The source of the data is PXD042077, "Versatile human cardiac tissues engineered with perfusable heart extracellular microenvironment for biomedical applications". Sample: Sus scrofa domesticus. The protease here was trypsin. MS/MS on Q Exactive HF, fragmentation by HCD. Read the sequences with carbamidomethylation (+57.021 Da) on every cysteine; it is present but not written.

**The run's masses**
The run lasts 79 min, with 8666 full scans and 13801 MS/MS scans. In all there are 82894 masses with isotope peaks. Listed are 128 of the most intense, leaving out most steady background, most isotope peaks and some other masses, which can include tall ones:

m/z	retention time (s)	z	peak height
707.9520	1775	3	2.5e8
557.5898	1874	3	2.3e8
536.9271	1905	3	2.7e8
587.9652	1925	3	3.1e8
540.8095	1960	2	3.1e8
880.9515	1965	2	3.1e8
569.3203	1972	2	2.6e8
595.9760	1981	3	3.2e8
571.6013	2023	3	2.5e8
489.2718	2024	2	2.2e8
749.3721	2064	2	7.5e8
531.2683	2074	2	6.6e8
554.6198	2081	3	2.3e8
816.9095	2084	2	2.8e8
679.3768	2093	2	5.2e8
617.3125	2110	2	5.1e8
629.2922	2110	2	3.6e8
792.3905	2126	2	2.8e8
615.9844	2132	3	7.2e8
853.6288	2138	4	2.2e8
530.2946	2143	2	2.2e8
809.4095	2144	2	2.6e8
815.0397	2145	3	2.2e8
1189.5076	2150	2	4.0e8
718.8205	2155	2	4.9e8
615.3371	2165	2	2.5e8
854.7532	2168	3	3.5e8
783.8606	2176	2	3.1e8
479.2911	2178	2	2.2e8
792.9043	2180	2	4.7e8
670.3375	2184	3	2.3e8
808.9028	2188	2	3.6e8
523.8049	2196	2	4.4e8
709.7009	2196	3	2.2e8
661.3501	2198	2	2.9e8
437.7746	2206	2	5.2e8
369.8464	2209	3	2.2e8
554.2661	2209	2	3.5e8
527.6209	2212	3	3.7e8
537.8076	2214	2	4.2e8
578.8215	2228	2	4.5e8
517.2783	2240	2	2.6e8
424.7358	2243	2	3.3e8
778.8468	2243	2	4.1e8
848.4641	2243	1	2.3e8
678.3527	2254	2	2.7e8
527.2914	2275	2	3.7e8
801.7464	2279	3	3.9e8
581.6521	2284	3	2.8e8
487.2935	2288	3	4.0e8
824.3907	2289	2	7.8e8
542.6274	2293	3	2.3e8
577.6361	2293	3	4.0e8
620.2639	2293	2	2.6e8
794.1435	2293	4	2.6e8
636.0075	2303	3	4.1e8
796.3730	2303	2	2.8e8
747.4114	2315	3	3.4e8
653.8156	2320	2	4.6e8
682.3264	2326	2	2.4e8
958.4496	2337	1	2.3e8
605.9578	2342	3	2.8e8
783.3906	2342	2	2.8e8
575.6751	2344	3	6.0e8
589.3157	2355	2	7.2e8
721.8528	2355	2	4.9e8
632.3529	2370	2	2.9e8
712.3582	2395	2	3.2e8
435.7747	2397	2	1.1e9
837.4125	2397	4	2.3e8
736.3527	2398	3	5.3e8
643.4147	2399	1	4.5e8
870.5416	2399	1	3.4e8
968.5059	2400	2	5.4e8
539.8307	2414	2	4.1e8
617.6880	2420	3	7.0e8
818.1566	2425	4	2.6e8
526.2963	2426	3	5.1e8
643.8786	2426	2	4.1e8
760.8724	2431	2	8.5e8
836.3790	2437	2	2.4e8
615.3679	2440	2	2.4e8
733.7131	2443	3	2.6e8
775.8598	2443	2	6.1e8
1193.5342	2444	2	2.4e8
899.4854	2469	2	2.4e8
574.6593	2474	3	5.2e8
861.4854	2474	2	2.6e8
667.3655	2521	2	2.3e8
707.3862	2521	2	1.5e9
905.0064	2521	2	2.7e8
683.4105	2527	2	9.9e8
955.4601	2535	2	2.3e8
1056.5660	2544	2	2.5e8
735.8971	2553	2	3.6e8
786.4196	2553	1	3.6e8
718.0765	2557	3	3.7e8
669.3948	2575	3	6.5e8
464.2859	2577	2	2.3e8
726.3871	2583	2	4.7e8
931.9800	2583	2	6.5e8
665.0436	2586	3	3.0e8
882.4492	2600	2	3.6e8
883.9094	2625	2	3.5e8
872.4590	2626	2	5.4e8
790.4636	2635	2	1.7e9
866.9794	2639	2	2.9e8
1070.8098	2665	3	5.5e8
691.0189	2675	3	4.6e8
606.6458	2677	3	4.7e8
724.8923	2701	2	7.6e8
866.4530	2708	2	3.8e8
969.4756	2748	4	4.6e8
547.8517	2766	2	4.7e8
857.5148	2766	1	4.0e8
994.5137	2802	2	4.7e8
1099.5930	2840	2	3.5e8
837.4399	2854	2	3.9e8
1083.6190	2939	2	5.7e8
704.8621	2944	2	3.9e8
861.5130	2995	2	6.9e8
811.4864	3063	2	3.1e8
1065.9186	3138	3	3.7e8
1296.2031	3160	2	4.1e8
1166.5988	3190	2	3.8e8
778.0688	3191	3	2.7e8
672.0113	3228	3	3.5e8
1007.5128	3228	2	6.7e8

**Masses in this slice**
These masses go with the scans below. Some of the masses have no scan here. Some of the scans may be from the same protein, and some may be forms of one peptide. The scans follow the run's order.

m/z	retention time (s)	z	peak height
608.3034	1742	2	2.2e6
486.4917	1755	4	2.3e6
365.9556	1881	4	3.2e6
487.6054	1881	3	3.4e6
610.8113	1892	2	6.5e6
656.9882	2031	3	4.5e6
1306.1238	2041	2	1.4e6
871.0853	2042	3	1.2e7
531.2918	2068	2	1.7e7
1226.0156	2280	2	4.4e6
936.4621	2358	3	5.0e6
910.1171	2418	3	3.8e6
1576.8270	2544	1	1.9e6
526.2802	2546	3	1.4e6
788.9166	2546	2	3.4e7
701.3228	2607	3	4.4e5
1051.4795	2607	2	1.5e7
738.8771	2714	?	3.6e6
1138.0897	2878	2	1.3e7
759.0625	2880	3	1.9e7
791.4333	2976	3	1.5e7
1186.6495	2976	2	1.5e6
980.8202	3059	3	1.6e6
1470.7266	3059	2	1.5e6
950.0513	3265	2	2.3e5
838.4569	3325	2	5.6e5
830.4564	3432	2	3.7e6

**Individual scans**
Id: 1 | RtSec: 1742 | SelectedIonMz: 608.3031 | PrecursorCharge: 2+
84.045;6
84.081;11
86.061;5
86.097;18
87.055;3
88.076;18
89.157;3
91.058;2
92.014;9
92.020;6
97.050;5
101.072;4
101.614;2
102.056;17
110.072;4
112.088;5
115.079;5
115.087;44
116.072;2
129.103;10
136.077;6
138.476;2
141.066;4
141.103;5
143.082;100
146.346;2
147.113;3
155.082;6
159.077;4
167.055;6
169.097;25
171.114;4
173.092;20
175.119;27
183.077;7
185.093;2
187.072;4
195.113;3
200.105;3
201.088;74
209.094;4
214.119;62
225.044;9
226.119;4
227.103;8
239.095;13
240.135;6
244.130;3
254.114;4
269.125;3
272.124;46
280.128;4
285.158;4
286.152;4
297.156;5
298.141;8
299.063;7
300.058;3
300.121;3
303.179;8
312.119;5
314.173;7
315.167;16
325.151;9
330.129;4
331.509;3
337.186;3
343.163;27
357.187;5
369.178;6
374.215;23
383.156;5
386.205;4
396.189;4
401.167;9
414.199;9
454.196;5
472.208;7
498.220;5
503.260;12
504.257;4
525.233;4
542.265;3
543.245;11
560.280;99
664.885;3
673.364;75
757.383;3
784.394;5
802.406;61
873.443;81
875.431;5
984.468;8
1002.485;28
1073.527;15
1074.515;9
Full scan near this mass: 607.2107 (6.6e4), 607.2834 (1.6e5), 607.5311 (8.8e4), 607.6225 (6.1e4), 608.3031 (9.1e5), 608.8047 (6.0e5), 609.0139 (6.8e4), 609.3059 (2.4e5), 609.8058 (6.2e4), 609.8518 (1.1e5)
Marked peaks:
y1	175.119
y2	303.179
y3	374.215
y4	503.260
y5	560.280
y6	673.364
y6²⁺	337.186
y7	802.406
y8	873.443
y9	1002.485
y10	1073.527
b2	143.082
b3	214.119
b4	343.163
b5	414.199
b6	543.245
y2-NH3	286.152
y3-NH3	357.187
y5-H2O	542.265
y7-H2O	784.394
y9-H2O	984.468
b4-H2O	325.151
b5-H2O	396.189
b6-H2O	525.233
a2	115.087
a4	315.167
a5	386.205
int GE-CO	159.077
int LG	171.114
int AE-CO	173.092
int AE-H2O	183.077
int GE	187.072
int AQ	200.105
int AE	201.088
int AAE-H2O	254.114
int AAE	272.124
int EAE-H2O	312.119
int AEL	314.173
int EAE	330.129
int AEAE	401.167
E-H2O immonium	84.045
L/I immonium	86.097
Q immonium	101.072
E immonium	102.056
R-NH3 immonium	112.088
Proposed sequence: AAAEAELGEAQR
Confidence: secure, 99%
Next best: none in contention

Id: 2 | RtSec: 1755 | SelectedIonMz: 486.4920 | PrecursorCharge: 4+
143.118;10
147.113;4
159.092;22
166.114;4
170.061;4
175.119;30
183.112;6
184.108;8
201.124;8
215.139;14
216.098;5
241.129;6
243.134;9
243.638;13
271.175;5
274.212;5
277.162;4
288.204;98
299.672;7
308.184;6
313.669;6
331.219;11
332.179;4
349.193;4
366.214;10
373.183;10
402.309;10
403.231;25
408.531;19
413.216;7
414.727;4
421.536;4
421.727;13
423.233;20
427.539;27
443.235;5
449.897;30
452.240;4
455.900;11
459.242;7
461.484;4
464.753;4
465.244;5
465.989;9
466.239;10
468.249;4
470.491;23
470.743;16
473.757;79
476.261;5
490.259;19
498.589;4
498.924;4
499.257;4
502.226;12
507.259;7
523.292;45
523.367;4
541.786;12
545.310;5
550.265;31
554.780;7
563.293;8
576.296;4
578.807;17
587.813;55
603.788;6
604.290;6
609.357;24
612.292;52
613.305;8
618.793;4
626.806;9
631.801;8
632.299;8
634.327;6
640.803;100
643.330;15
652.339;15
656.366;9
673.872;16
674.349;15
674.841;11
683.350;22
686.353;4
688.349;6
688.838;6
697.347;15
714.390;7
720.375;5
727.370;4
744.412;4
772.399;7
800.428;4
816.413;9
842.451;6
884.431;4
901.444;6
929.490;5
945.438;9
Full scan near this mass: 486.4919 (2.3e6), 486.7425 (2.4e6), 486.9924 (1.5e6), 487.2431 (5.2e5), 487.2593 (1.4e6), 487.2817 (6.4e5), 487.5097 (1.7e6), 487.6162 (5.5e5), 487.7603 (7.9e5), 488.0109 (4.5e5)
Marked peaks:
y1	175.119
y2	288.204
y3	403.231
y4	550.265
y5²⁺	332.179
y6	720.375
b3	373.183
b4	502.226
b6	686.353
b7	842.451
b7²⁺	421.727
b8²⁺	490.259
b9²⁺	554.780
b10²⁺	612.292
b10³⁺	408.531
b11²⁺	640.803
b11³⁺	427.539
b12²⁺	697.347
y2-NH3	271.175
b2-NH3	241.129
b7-NH3²⁺	413.216
b11-H2O²⁺	631.801
b12-NH3²⁺	688.838
precursor-CH4SO⁴⁺	470.491
precursor-CH4SO⁴⁺ M+1	470.743
b11-H2O²⁺ M+1	632.299
Proposed sequence: TRDELARHEDGLM(+15.99)DLR
Confidence: secure, 99%
Next best: none in contention

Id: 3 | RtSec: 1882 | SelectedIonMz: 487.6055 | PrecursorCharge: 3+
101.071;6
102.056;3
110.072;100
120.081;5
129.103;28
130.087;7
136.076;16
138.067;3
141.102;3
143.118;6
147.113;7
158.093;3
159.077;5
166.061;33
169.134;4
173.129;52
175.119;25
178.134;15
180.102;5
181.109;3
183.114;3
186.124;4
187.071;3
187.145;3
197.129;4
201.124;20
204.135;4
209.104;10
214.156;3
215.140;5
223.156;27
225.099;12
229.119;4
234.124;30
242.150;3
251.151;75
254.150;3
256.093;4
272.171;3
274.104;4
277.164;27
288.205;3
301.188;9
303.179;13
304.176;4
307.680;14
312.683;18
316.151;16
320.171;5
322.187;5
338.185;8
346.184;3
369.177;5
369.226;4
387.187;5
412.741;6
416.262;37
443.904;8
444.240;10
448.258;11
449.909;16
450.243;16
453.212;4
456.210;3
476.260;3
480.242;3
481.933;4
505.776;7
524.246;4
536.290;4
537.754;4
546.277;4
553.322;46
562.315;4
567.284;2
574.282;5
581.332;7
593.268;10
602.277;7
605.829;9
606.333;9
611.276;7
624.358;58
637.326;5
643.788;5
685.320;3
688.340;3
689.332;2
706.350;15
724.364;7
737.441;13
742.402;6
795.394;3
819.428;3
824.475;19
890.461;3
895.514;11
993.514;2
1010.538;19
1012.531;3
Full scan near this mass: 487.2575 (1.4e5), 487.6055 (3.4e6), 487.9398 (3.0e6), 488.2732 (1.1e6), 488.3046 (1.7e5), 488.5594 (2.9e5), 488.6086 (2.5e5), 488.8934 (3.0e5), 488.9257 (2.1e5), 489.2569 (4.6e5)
Marked peaks:
y1	175.119
y2	303.179
y3	416.262
y4	553.322
y4²⁺	277.164
y5	624.358
y5²⁺	312.683
y6	737.441
y6²⁺	369.226
y7	824.475
y7²⁺	412.741
y8	895.514
y8²⁺	448.258
y9	1010.538
y9²⁺	505.776
y10²⁺	562.315
y11²⁺	605.829
y12³⁺	449.909
b2	251.151
b3	338.185
b6	637.326
b7	724.364
y1-NH3	158.093
y4-NH3	536.290
y9-NH3	993.514
b3-H2O	320.171
b7-H2O	706.350
a2	223.156
precursor-NH3³⁺	481.933
int AS	159.077
int SL-CO	173.129
int AH-CO	181.109
int SL-H2O	183.114
int DA	187.071
int SL	201.124
int AH	209.104
int LQ-CO	214.156
int HS	225.099
int LD	229.119
int LQ	242.150
int DAS-H2O	256.093
int DAS	274.104
int SLD	316.151
int IAH	322.187
int SLDA	387.187
int AHLQ	450.243
int HSLD	453.212
Q immonium	101.071
H immonium	110.072
y11²⁺ M+1	606.333
Proposed sequence: LHSLDASIAHLQR
Confidence: secure, 99%
Next best: none in contention

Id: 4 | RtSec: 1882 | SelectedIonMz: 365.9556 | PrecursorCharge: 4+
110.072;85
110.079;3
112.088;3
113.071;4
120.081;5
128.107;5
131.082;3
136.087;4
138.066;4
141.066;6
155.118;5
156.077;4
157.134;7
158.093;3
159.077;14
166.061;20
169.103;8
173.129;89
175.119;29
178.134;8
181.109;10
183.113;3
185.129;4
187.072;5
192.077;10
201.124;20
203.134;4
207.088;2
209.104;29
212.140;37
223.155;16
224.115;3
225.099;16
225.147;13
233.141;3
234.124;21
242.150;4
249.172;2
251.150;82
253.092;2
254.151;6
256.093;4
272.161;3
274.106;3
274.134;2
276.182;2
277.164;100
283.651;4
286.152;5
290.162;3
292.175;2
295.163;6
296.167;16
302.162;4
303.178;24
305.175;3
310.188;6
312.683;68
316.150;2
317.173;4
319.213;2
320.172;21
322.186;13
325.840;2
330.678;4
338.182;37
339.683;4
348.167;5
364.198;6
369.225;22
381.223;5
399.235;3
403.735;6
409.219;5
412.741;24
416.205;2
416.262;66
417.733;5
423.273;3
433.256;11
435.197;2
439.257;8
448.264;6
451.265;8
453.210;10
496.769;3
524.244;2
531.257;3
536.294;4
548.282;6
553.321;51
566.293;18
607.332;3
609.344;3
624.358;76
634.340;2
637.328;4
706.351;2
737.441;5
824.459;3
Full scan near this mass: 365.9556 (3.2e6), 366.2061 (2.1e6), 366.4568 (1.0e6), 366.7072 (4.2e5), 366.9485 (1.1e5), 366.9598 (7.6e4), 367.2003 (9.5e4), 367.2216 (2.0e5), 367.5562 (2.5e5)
Same neutral mass as scan 3, at another charge and at about the same time. Shared peaks include that scan's y4, y4²⁺, y5, y5²⁺, y6, y6²⁺, y7²⁺ and y8²⁺.
Marked peaks:
y1	175.119
y2	303.178
y3	416.262
y4	553.321
y4²⁺	277.164
y5	624.358
y5²⁺	312.683
y6	737.441
y6²⁺	369.225
y7²⁺	412.741
y8²⁺	448.264
b2	251.150
b3	338.182
b4	451.265
b5	566.293
b5²⁺	283.651
b6	637.328
y1-NH3	158.093
y2-NH3	286.152
y3-NH3	399.235
y4-NH3	536.294
y5-NH3	607.332
y7-H2O²⁺	403.735
y8-H2O²⁺	439.257
y9-H2O²⁺	496.769
b2-H2O	233.141
b3-H2O	320.172
b4-H2O	433.256
b5-H2O	548.282
b7-H2O	706.351
a2	223.155
a3	310.188
a4	423.273
int AS-CO	131.082
int AS-H2O	141.066
int IA-CO	157.134
int AS	159.077
int SL-CO	173.129
int AH-CO	181.109
int SL-H2O	183.113
int IA	185.129
int DA	187.072
int SL	201.124
int HS-H2O	207.088
int AH	209.104
int HS	225.099
int LQ	242.150
int ASI-H2O	254.151
int DAS-H2O	256.093
int ASI	272.161
int DAS	274.106
int SLD	316.150
int IAH	322.186
int SIAH	409.219
int HSLD	453.210
H immonium	110.072
R-NH3 immonium	112.088
Proposed sequence: LHSLDASIAHLQR
Confidence: secure, 99%
Next best: none in contention

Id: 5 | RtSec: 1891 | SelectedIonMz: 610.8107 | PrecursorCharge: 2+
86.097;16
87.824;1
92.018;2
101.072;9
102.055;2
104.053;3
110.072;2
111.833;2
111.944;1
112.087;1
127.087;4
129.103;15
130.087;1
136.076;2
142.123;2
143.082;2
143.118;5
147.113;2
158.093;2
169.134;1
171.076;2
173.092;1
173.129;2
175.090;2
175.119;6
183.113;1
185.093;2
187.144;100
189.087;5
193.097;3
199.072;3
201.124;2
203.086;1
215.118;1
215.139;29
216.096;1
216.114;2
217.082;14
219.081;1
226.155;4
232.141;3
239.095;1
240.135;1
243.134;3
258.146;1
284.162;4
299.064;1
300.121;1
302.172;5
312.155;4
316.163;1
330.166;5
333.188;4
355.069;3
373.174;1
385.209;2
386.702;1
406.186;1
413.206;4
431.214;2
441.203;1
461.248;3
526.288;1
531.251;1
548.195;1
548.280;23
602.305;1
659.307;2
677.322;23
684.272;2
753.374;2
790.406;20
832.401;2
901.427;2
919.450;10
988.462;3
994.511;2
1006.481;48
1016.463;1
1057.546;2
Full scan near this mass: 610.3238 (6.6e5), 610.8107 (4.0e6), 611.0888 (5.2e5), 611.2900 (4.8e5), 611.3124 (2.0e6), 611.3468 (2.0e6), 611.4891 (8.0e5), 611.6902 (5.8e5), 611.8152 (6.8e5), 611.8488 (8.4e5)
Marked peaks:
y1	175.119
y2	232.141
y3	333.188
y4	461.248
y5	548.280
y6	677.322
y7	790.406
y8	919.450
y9	1006.481
b2	215.139
b3	302.172
b4	431.214
y1-NH3	158.093
y3-NH3	316.163
y5-NH3	531.251
y6-H2O	659.307
y7-H2O²⁺	386.702
y9-H2O	988.462
b3-H2O	284.162
b4-H2O	413.206
b5-H2O	526.288
a2	187.144
int LS-CO	173.129
int LS-H2O	183.113
int SE-CO	189.087
int SE-H2O	199.072
int LS	201.124
int SQ	216.096
int SE	217.082
int EL	243.134
int LSE-H2O	312.155
int LSE	330.166
L/I immonium	86.097
Q immonium	101.072
E immonium	102.055
R-NH3 immonium	112.087
Proposed sequence: TLSELESQTGR
Confidence: secure, 99%
Next best: none in contention

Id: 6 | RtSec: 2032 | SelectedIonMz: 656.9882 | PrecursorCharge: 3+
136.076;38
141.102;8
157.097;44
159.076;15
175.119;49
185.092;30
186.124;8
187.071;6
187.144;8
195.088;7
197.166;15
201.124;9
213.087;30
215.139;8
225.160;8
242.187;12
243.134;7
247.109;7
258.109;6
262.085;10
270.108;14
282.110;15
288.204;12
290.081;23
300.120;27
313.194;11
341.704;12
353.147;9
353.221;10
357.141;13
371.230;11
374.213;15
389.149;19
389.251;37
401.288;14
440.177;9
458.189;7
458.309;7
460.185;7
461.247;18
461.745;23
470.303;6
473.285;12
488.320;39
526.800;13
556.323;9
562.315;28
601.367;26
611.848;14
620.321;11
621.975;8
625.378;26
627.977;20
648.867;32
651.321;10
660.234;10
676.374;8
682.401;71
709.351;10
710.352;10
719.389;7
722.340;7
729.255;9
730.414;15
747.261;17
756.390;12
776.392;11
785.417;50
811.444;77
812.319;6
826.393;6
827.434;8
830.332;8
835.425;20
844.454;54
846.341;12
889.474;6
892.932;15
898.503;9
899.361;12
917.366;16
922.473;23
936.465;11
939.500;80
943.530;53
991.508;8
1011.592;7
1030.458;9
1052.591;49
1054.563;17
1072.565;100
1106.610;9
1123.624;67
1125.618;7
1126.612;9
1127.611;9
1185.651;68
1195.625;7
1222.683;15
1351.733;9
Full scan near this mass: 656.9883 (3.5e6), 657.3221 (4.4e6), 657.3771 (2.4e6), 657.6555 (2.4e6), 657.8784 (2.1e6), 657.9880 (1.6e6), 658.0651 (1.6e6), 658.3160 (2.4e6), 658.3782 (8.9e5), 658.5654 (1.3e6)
Marked peaks:
y1	175.119
y2	288.204
y3	389.251
y4	488.320
y5	625.378
y5²⁺	313.194
y6	682.401
y6²⁺	341.704
y7	811.444
y8	939.500
y9	1052.591
y9²⁺	526.800
y10	1123.624
y10²⁺	562.315
y11	1222.683
y11²⁺	611.848
y12	1351.733
y12²⁺	676.374
y13²⁺	756.390
y15²⁺	835.425
y16²⁺	892.932
y17³⁺	627.977
b2	185.092
b3	300.120
b4	357.141
b5	458.189
b7	747.261
b8	846.341
b9	917.366
b10	1030.458
y3-H2O²⁺	186.124
y4-H2O	470.303
y8-NH3	922.473
y8-H2O²⁺	461.247
y8-NH3²⁺	461.745
y10-NH3	1106.610
b3-H2O	282.110
b5-H2O	440.177
b7-H2O	729.255
b9-H2O	899.361
a2	157.097
int GT	159.076
int EG	187.071
int TL-CO	187.144
int GH	195.088
int VT	201.124
int PD	213.087
int TL	215.139
int QE	258.109
int TC	262.085
int PDG	270.108
int CE	290.081
int CEV	389.149
int CEVA	460.185
int PDGTCE	660.234
Proposed sequence: SPDGTCEVALQEGHVTLR
Confidence: secure, 98%
Next best: none in contention

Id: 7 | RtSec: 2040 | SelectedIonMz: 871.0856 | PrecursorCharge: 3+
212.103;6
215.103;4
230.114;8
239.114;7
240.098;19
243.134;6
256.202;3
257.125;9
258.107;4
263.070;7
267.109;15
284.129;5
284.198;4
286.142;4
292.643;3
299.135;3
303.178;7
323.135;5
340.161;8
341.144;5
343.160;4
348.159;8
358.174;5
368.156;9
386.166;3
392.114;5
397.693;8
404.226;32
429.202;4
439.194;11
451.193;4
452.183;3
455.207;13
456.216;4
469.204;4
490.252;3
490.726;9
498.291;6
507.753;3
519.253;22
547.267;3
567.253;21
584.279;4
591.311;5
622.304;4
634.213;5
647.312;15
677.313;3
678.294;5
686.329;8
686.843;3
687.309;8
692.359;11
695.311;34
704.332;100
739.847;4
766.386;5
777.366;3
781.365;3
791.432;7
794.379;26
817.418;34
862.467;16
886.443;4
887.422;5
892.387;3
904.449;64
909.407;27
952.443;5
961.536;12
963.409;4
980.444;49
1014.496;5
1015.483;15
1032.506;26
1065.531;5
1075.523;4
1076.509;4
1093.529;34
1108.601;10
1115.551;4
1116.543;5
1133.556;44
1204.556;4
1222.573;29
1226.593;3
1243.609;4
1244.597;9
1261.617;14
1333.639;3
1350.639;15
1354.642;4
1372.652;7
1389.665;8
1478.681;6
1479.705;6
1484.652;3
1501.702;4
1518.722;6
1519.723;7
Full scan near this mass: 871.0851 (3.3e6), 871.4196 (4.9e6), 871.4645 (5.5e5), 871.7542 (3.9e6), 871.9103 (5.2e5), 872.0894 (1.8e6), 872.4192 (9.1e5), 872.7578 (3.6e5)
Marked peaks:
y2	303.178
y3	404.226
y4	519.253
y5	647.312
y6	704.332
y7	817.418
y8	904.449
y9	1032.506
y10	1133.556
y11	1261.617
y12	1389.665
y13	1518.722
b2	267.109
b3	368.156
b4	439.194
b5	567.253
b5²⁺	284.129
b6	695.311
b6²⁺	348.159
b7	794.379
b7²⁺	397.693
b8	909.407
b8²⁺	455.207
b9	980.444
b9²⁺	490.726
b10	1093.529
b10²⁺	547.267
b11	1222.573
b12	1350.639
b13	1478.681
b13²⁺	739.847
y6-NH3	687.309
y8-H2O	886.443
y8-NH3	887.422
y9-H2O	1014.496
y9-NH3	1015.483
y9-H2O²⁺	507.753
y10-H2O	1115.551
y11-H2O	1243.609
y11-NH3	1244.597
y11-H2O²⁺	622.304
y12-NH3	1372.652
y13-NH3	1501.702
b8-NH3	892.387
b9-NH3	963.409
b10-H2O	1075.523
b10-NH3	1076.509
b11-H2O	1204.556
b14-H2O²⁺	781.365
a2	239.114
a3	340.161
a7	766.386
a9	952.443
a10	1065.531
int QT-H2O	212.103
int VD	215.103
int QT	230.114
int EQ-H2O	240.098
int LE	243.134
int QQ	257.125
int EQ	258.107
int VDA	286.142
int QVD	343.160
int QQT	358.174
int EQQ	386.166
y13 M+1	1519.723
Proposed sequence: HETAQQVDALEQQTQSLGQDTQR
Confidence: secure, 99%
Next best: none in contention

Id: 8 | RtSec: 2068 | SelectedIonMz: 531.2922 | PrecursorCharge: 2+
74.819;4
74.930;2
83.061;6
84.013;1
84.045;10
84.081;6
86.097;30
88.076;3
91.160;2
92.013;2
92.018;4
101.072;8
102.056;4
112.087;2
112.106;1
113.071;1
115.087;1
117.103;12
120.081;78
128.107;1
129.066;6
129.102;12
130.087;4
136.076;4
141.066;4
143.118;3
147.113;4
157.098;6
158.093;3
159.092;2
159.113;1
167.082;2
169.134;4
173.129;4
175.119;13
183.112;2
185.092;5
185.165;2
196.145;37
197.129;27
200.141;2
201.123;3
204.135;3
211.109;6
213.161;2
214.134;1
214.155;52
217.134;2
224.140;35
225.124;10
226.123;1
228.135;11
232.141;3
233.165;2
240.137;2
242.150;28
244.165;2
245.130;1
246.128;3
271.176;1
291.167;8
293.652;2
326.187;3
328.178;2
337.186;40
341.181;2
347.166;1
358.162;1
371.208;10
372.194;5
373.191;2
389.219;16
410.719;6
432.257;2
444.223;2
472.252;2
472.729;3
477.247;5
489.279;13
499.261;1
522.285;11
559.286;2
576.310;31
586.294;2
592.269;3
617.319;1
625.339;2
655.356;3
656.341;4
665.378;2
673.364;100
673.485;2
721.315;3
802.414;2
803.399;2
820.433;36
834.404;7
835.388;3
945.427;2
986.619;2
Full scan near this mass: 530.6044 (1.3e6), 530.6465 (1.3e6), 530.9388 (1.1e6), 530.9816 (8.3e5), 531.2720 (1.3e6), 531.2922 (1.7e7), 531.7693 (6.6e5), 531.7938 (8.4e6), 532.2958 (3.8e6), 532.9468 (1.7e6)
Marked peaks:
y1	175.119
y4	432.257
y5	489.279
y6	576.310
y7	673.364
y7²⁺	337.186
y8	820.433
y8²⁺	410.719
b2	242.150
b3	389.219
y1-NH3	158.093
y2-NH3	271.176
y5-NH3	472.252
y6-NH3	559.286
y7-H2O	655.356
y7-NH3	656.341
y7-H2O²⁺	328.178
y8-NH3	803.399
b2-H2O	224.140
b2-NH3	225.124
b3-H2O	371.208
b3-NH3	372.194
a1	101.072
a2	214.155
precursor-H2O²⁺	522.285
int PS-CO	157.098
int PS-H2O	167.082
int SI-CO	173.129
int SI-H2O	183.112
int PS	185.092
int SI	201.123
int FP-CO	217.134
int FP	245.130
Q-NH3 immonium	84.045
L/I immonium	86.097
R-NH3 immonium	112.087
F immonium	120.081
Proposed sequence: QLFPSGGSIR
Confidence: secure, 99%
Next best: none in contention
Further peaks fit a co-eluting peptide: VQLEDWSGK, 2+, precursor 531.27. Ions: y1 147.113, y2 204.135, b2 228.135, y3 291.167, y4 477.247, y5 592.269, y6 721.315, y7 834.404

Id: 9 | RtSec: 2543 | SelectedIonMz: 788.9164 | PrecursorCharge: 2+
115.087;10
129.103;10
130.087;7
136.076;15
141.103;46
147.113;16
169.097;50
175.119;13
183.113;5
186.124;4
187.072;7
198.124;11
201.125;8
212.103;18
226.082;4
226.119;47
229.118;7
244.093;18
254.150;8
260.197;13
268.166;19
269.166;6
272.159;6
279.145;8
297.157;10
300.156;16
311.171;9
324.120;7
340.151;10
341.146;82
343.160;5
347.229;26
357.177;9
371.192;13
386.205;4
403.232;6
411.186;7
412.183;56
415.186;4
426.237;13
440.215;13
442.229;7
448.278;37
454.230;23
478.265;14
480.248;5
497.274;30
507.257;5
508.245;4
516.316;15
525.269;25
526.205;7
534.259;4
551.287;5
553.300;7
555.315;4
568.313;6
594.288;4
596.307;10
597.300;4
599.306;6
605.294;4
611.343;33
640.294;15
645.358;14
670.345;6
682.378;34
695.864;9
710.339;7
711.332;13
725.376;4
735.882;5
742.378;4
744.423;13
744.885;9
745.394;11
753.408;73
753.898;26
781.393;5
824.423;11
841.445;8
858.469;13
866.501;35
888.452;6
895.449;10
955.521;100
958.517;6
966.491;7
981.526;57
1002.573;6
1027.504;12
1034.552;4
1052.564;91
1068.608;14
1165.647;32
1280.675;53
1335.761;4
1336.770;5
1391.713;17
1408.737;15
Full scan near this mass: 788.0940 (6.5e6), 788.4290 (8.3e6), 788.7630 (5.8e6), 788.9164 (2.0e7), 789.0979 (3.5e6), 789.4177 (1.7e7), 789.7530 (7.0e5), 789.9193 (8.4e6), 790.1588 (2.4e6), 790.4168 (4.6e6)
Marked peaks:
y1	147.113
y2	260.197
y3	347.229
y4	448.278
y5	611.343
y6	682.378
y7	753.408
y8	866.501
y9	981.526
y10	1052.564
y11	1165.647
y12	1280.675
y13	1408.737
b2	169.097
b3	297.157
b4	412.183
b5	525.269
b6	596.307
b7	711.332
b8	824.423
b9	895.449
b10	966.491
y1-H2O	129.103
y1-NH3	130.087
y10-H2O	1034.552
y13-NH3	1391.713
y13-H2O²⁺	695.864
y14-NH3²⁺	744.885
b3-H2O	279.145
b5-H2O	507.257
b5-NH3	508.245
a2	141.103
a5	497.274
a6	568.313
int SL-H2O	183.113
int AD	187.072
int PQ-CO	198.124
int SL	201.125
int PQ	226.119
int DL	229.118
int QD	244.093
int DLA	300.156
int PQD	341.146
int QDL	357.177
int ADLA	371.192
int DLAD	415.186
int PQDL	454.230
int PQDLAD	640.294
Y immonium	136.076
Proposed sequence: APQDLADLAAYTSLK
Confidence: secure, 99%
Next best: none in contention

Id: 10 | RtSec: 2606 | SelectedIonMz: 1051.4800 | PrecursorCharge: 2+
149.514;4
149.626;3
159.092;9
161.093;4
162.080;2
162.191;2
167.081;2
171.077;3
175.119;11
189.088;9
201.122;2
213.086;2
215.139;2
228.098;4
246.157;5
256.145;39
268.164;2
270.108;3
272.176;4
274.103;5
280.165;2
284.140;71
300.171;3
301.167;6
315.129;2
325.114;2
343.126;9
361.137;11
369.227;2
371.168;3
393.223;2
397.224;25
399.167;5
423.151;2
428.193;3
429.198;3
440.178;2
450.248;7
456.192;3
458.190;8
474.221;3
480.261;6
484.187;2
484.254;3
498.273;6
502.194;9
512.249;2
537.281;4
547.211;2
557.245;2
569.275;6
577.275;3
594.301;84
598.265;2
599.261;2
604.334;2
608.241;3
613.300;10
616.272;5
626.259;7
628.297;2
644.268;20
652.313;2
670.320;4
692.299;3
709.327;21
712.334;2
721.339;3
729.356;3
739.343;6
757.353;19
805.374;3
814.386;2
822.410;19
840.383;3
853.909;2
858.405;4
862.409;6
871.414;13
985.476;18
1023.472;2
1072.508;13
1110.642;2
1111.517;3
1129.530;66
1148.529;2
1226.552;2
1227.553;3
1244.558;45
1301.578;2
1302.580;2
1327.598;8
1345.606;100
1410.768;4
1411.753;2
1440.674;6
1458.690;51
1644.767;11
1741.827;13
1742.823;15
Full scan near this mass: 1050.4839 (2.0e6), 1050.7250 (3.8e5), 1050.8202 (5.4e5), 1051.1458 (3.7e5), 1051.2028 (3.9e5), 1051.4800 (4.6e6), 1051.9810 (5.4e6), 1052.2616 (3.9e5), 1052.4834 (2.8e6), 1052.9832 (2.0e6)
Marked peaks:
y1	175.119
y2	246.157
y3	393.223
y4	450.248
y5	537.281
y6	594.301
y7	709.327
y8	822.410
y9	985.476
y10	1072.508
y11	1129.530
y12	1244.558
y13	1345.606
y14	1458.690
y15	1644.767
y16	1741.827
y16²⁺	871.414
b2	189.088
b4	361.137
b5	458.190
b6	644.268
b7	757.353
b8	858.405
y6-NH3	577.275
y7-NH3	692.299
y11-H2O	1111.517
y12-H2O	1226.552
y13-H2O	1327.598
y14-H2O	1440.674
y14-NH3²⁺	721.339
y16-H2O²⁺	862.409
b2-H2O	171.077
b3-H2O	228.098
b4-H2O	343.126
b5-H2O	440.178
b6-H2O	626.259
b7-H2O	739.343
b8-H2O	840.383
a2	161.093
a6	616.272
a7	729.356
int DP	213.086
int LT	215.139
int PW-CO	256.145
int GDP	270.108
int WL-CO	272.176
int TGD	274.103
int PW	284.140
int WL	300.171
int PWL	397.224
int DPW	399.167
int DGSY	423.151
int GDPW	456.192
int PWLT	498.273
int DPWL	512.249
int PWLTD	613.300
int PWLTDG	670.320
W immonium	159.092
y12-H2O M+1	1227.553
y16 M+1	1742.823
Proposed sequence: STGDPWLTDGSYLDGSGFAR
Confidence: secure, 99%
Next best: none in contention

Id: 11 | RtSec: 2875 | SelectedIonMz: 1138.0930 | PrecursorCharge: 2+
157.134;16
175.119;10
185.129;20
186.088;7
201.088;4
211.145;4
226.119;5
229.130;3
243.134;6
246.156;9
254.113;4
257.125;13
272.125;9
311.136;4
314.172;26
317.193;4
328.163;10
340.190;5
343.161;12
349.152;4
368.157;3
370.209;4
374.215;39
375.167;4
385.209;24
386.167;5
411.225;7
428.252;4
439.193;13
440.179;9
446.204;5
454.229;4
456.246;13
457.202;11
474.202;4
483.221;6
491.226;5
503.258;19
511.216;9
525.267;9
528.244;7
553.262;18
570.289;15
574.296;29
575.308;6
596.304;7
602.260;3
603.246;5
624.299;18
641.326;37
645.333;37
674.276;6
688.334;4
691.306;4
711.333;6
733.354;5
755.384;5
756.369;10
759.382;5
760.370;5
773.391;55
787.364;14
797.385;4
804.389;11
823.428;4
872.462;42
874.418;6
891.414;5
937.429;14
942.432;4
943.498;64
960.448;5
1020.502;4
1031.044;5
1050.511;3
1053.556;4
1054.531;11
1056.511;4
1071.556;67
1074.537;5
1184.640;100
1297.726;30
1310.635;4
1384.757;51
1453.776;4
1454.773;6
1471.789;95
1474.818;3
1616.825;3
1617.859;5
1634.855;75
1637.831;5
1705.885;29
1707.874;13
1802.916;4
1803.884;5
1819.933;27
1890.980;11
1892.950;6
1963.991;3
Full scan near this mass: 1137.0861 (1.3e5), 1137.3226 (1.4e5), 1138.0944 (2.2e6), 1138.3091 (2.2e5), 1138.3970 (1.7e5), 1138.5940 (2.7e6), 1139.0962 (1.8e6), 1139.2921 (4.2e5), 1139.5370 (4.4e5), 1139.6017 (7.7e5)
Marked peaks:
y1	175.119
y2	246.156
y3	317.193
y4	374.215
y5	503.258
y6	574.296
y7	645.333
y8	773.391
y9	872.462
y10	943.498
y11	1071.556
y12	1184.640
y13	1297.726
y14	1384.757
y15	1471.789
y16	1634.855
y17	1705.885
y18	1819.933
y19	1890.980
b2	185.129
b3	314.172
b4	385.209
b5	456.246
b6	570.289
b7	641.326
b8	804.389
b9	891.414
y2-NH3	229.130
y8-H2O	755.384
y8-NH3	756.369
y11-NH3	1054.531
y15-H2O	1453.776
y15-NH3	1454.773
y18-NH3	1802.916
b6-NH3	553.262
b7-NH3	624.299
b8-NH3	787.364
b10-H2O	960.448
a2	157.134
a5	428.252
int AN	186.088
int EA	201.088
int IE	243.134
int EAA-H2O	254.113
int AAN	257.125
int EAA	272.125
int AANA	328.163
int NAY	349.152
int AVQA	370.209
int EAAN	386.167
Proposed sequence: AIEAANAYSSILQAVQAAEGAAR
Confidence: secure, 99%
Next best: none in contention

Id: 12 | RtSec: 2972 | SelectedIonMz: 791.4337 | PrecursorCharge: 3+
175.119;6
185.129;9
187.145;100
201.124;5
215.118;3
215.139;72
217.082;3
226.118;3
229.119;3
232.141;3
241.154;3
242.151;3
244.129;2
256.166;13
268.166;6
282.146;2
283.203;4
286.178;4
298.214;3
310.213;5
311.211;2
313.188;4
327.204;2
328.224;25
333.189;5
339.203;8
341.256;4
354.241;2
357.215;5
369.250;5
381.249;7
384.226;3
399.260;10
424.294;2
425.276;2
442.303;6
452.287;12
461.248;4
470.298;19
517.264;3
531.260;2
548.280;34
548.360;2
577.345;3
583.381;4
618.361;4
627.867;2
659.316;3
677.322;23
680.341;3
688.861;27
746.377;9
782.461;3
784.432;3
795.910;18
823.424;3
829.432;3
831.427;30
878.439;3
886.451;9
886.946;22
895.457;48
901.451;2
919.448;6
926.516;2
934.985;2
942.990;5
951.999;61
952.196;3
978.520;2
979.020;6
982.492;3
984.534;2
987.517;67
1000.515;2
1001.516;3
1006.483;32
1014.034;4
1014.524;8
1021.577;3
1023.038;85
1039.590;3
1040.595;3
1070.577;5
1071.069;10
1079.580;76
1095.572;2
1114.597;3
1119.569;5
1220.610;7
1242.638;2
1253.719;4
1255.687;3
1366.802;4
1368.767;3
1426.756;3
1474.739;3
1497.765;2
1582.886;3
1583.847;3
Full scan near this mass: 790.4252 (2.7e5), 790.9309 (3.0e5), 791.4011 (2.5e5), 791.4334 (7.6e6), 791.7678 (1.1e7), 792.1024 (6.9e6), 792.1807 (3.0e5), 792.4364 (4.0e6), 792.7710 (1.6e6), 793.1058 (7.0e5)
Relative to scan 5, the neutral mass is about 1151.67 Da heavier. Recurring here: that scan's y1, y2, y3, y4, y5, y6, y8 and y9. Shifted by that mass: that scan's b4 to 1582.886 (b15 here).
Marked peaks:
y1	175.119
y2	232.141
y3	333.189
y4	461.248
y5	548.280
y6	677.322
y8	919.448
y9	1006.483
y10	1119.569
y11	1220.610
y12²⁺	688.861
y13²⁺	746.377
y14²⁺	795.910
y15²⁺	831.427
y16²⁺	895.457
y17²⁺	951.999
y18²⁺	987.517
y19²⁺	1023.038
y20²⁺	1079.580
b2	215.139
b3	328.224
b4	399.260
b5	470.298
b6	583.381
b12	1253.719
b13	1366.802
b15	1582.886
b20²⁺	1071.069
y6-H2O	659.316
y16-H2O²⁺	886.451
y16-NH3²⁺	886.946
y17-H2O²⁺	942.990
y18-H2O²⁺	978.520
y19-H2O²⁺	1014.034
y19-NH3²⁺	1014.524
y20-H2O²⁺	1070.577
b3-H2O	310.213
b4-H2O	381.249
b5-H2O	452.287
b12-H2O²⁺	618.361
a2	187.145
a5	442.303
int LA	185.129
int LS	201.124
int SE	217.082
int IQ	242.151
int LAA	256.166
int LLA	298.214
int AIQ	313.188
int LLAA	369.250
int AAIQ	384.226
Proposed sequence: TLLAAIQAVDRTLSELESQTGR
Confidence: secure, 99%
Next best: none in contention

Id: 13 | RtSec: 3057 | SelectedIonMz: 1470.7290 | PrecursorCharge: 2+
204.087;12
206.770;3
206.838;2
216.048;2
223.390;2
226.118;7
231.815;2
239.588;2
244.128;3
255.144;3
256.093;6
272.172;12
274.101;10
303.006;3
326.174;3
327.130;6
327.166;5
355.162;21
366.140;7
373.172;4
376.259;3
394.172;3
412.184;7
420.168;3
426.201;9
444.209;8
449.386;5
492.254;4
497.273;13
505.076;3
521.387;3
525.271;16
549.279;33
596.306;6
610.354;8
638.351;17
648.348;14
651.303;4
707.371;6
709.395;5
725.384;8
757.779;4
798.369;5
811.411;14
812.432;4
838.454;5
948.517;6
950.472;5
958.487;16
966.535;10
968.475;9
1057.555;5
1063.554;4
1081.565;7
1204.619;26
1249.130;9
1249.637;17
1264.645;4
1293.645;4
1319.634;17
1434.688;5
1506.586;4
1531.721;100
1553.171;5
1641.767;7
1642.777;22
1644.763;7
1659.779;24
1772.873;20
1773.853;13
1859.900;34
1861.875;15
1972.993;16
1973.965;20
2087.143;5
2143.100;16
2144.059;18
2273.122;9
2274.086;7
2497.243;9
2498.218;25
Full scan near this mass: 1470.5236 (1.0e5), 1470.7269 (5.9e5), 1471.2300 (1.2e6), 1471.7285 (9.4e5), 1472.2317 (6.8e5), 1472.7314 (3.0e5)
Marked peaks:
y2	272.172
y4	492.254
y5	549.279
y6	648.348
y7	811.411
y8	958.487
y9	1057.555
y10	1204.619
y11	1319.634
y12	1434.688
y13	1531.721
y14	1659.779
y15	1772.873
y16	1859.900
y17	1972.993
y19	2143.100
y23	2497.243
y23²⁺	1249.130
b3	274.101
b4	373.172
b5	444.209
b9	798.369
b11	968.475
b12	1081.565
y2-NH3	255.144
y14-H2O	1641.767
y14-NH3	1642.777
b3-H2O	256.093
b4-H2O	355.162
b5-H2O	426.201
b8-H2O	651.303
b11-H2O	950.472
b12-H2O	1063.554
int QP	226.118
int PGAEG	412.184
int PGAEGL	525.271
y23²⁺ M+1	1249.637
Proposed sequence: GDTVAPGAEGLLSLQPDDFVFYVGGYPR
Confidence: secure, 99%
Next best: none in contention

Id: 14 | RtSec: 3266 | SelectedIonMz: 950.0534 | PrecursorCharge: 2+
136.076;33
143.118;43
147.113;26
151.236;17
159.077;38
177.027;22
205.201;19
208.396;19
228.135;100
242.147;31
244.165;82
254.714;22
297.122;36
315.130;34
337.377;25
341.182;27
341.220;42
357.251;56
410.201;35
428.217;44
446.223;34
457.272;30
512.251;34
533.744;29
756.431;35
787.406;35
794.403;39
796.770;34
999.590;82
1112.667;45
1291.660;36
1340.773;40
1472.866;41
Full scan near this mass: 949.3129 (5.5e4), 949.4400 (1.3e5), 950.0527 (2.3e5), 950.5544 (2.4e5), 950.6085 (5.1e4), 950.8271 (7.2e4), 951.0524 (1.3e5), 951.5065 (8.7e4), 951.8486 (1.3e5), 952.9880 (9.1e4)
Marked peaks:
y1	147.113
y2	244.165
y3	357.251
y8	999.590
y9	1112.667
y11	1340.773
b2	159.077
b5	446.223
b8	787.406
b4-H2O	315.130
b5-H2O	428.217
Proposed sequence: SASSLLDLIWLETILPK
Confidence: probable, 90%
Next best: none in contention

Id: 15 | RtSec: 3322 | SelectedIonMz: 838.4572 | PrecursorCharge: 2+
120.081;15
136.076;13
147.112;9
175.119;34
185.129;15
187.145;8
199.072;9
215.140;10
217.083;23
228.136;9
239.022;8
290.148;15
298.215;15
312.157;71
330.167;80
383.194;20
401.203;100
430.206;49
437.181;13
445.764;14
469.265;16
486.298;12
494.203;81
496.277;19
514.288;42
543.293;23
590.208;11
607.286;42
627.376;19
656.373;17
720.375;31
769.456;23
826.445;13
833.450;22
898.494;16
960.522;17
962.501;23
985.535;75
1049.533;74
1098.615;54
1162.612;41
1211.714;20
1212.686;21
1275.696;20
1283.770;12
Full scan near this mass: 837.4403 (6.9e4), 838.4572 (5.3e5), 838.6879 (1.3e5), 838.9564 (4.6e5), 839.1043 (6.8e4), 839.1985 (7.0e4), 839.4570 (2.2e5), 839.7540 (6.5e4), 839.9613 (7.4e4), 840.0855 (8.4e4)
Marked peaks:
y1	175.119
y2	290.148
y3	437.181
y4	494.203
y5	607.286
y6	720.375
y7	833.450
y8	962.501
y9	1049.533
y10	1162.612
y11	1275.696
b2	217.083
b3	330.167
b4	401.203
b5	514.288
b6	627.376
y4-CH4SO	430.206
y5-CH4SO	543.293
y6-CH4SO	656.373
y7-CH4SO	769.456
y9-CH4SO	985.535
y10-CH4SO	1098.615
b2-H2O	199.072
b3-H2O	312.157
b4-H2O	383.194
b5-H2O	496.277
int LA	185.129
int TL-CO	187.145
int TL	215.140
int LAL	298.215
Proposed sequence: DTLALLSELLLGM(+15.99)DR
Confidence: probable, 90%
Next best: none in contention

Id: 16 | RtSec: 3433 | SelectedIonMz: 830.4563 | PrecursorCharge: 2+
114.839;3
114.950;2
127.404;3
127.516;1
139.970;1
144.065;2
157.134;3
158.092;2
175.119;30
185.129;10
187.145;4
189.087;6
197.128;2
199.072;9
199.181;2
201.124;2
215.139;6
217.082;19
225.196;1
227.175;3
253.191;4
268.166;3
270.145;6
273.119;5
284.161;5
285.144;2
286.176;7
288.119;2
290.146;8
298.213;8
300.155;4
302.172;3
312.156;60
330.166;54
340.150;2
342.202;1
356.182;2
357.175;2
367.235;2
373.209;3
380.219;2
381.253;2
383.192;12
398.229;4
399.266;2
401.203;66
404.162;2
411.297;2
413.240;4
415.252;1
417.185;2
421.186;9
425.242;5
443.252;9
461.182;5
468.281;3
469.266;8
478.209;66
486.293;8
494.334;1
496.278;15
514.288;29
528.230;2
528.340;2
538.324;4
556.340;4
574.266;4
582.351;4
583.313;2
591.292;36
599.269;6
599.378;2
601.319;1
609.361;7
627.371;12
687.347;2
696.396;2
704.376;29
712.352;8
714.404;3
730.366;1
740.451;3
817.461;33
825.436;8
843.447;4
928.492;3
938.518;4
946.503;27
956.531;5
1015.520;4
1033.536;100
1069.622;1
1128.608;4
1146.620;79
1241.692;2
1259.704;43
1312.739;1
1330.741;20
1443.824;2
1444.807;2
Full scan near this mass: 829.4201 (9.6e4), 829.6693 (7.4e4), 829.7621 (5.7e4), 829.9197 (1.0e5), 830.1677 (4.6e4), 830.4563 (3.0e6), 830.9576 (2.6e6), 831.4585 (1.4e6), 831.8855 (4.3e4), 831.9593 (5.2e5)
Compared with scan 15, this peptide measures about 16.00 Da lighter. Shared peaks include that scan's b2, b3, b4, b5, b6, y1 and y2. Shifted by that mass: scan 15's y3 to 421.186, y4 to 478.209, y5 to 591.292, y6 to 704.376, y7 to 817.461.
Marked peaks:
y1	175.119
y2	290.146
y3	421.186
y4	478.209
y5	591.292
y6	704.376
y7	817.461
y8	946.503
y9	1033.536
y10	1146.620
y11	1259.704
y12	1330.741
y13	1443.824
b2	217.082
b3	330.166
b4	401.203
b5	514.288
b6	627.371
b7	714.404
b8	843.447
b9	956.531
b10	1069.622
y1-NH3	158.092
y2-NH3	273.119
y3-NH3	404.162
y4-NH3	461.182
y5-NH3	574.266
y6-NH3	687.347
y8-H2O	928.492
y9-H2O	1015.520
y10-H2O	1128.608
y11-H2O	1241.692
y12-H2O	1312.739
b2-H2O	199.072
b3-H2O	312.156
b4-H2O	383.192
b5-H2O	496.278
b6-H2O	609.361
b7-H2O	696.396
b8-H2O	825.436
b9-H2O	938.518
a2	189.087
a3	302.172
a4	373.209
a5	486.293
a6	599.378
int LA-CO	157.134
int LA	185.129
int TL-CO	187.145
int TL-H2O	197.128
int LL-CO	199.181
int LS	201.124
int TL	215.139
int LL	227.175
int TLA-H2O	268.166
int TLA	286.176
int LAL	298.213
int LALL	411.297
int LLSE	443.252
Proposed sequence: DTLALLSELLLGMDR
Confidence: secure, 99%
Next best: none in contention

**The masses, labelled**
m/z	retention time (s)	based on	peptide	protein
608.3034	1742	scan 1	AAAEAELGEAQR	Laminin subunit alpha-5 (A0A480MW82)
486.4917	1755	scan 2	TRDELARHEDGLM(+15.99)DLR	Laminin subunit alpha-5 (A0A480MW82)
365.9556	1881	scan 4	LHSLDASIAHLQR	Laminin subunit alpha-5 (A0A480MW82)
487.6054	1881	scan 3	LHSLDASIAHLQR	Laminin subunit alpha-5 (A0A480MW82)
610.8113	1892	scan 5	TLSELESQTGR	Laminin subunit alpha-5 (A0A480MW82)
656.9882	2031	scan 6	SPDGTCEVALQEGHVTLR	Laminin subunit alpha-5 (A0A480MW82)
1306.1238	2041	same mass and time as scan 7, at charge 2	HETAQQVDALEQQTQSLGQDTQR	Laminin subunit alpha-5 (A0A480MW82)
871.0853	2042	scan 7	HETAQQVDALEQQTQSLGQDTQR	Laminin subunit alpha-5 (A0A480MW82)
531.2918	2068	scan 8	QLFPSGGSIR	Laminin subunit alpha-5 (A0A480MW82)
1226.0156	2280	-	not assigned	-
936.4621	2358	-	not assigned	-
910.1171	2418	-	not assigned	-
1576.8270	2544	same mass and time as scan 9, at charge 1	APQDLADLAAYTSLK	Laminin subunit alpha-5 (A0A480MW82)
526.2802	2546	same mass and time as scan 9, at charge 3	APQDLADLAAYTSLK	Laminin subunit alpha-5 (A0A480MW82)
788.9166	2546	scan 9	APQDLADLAAYTSLK	Laminin subunit alpha-5 (A0A480MW82)
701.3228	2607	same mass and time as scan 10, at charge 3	STGDPWLTDGSYLDGSGFAR	Laminin subunit alpha-5 (A0A480MW82)
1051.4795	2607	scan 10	STGDPWLTDGSYLDGSGFAR	Laminin subunit alpha-5 (A0A480MW82)
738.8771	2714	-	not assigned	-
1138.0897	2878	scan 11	AIEAANAYSSILQAVQAAEGAAR	Laminin subunit alpha-5 (A0A480MW82)
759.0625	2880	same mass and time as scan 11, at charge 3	AIEAANAYSSILQAVQAAEGAAR	Laminin subunit alpha-5 (A0A480MW82)
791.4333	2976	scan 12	TLLAAIQAVDRTLSELESQTGR	Laminin subunit alpha-5 (A0A480MW82)
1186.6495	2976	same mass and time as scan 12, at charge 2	TLLAAIQAVDRTLSELESQTGR	Laminin subunit alpha-5 (A0A480MW82)
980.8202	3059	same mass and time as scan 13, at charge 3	GDTVAPGAEGLLSLQPDDFVFYVGGYPR	Laminin subunit alpha-5 (A0A480MW82)
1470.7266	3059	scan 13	GDTVAPGAEGLLSLQPDDFVFYVGGYPR	Laminin subunit alpha-5 (A0A480MW82)
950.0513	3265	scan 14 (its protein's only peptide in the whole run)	SASSLLDLIWLETILPK	MT-ND5 (rests on one peptide)
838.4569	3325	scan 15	DTLALLSELLLGM(+15.99)DR	Laminin subunit alpha-5 (A0A480MW82)
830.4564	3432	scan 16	DTLALLSELLLGMDR	Laminin subunit alpha-5 (A0A480MW82)

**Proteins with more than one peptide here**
- Scans 1, 2, 3, 4, 5, 6, 7, 8, 9, 10, 11, 12, 13, 15 and 16: 13 peptides of Laminin subunit alpha-5 (A0A480MW82). These scans cover residues 2200-2212, 2222-2244, 2272-2293, 2331-2342, 2365-2380, 2430-2444, 2513-2535, 2744-2758, 2851-2878, 2929-2948, 3074-3083 and 3163-3180 of its 3695 residues.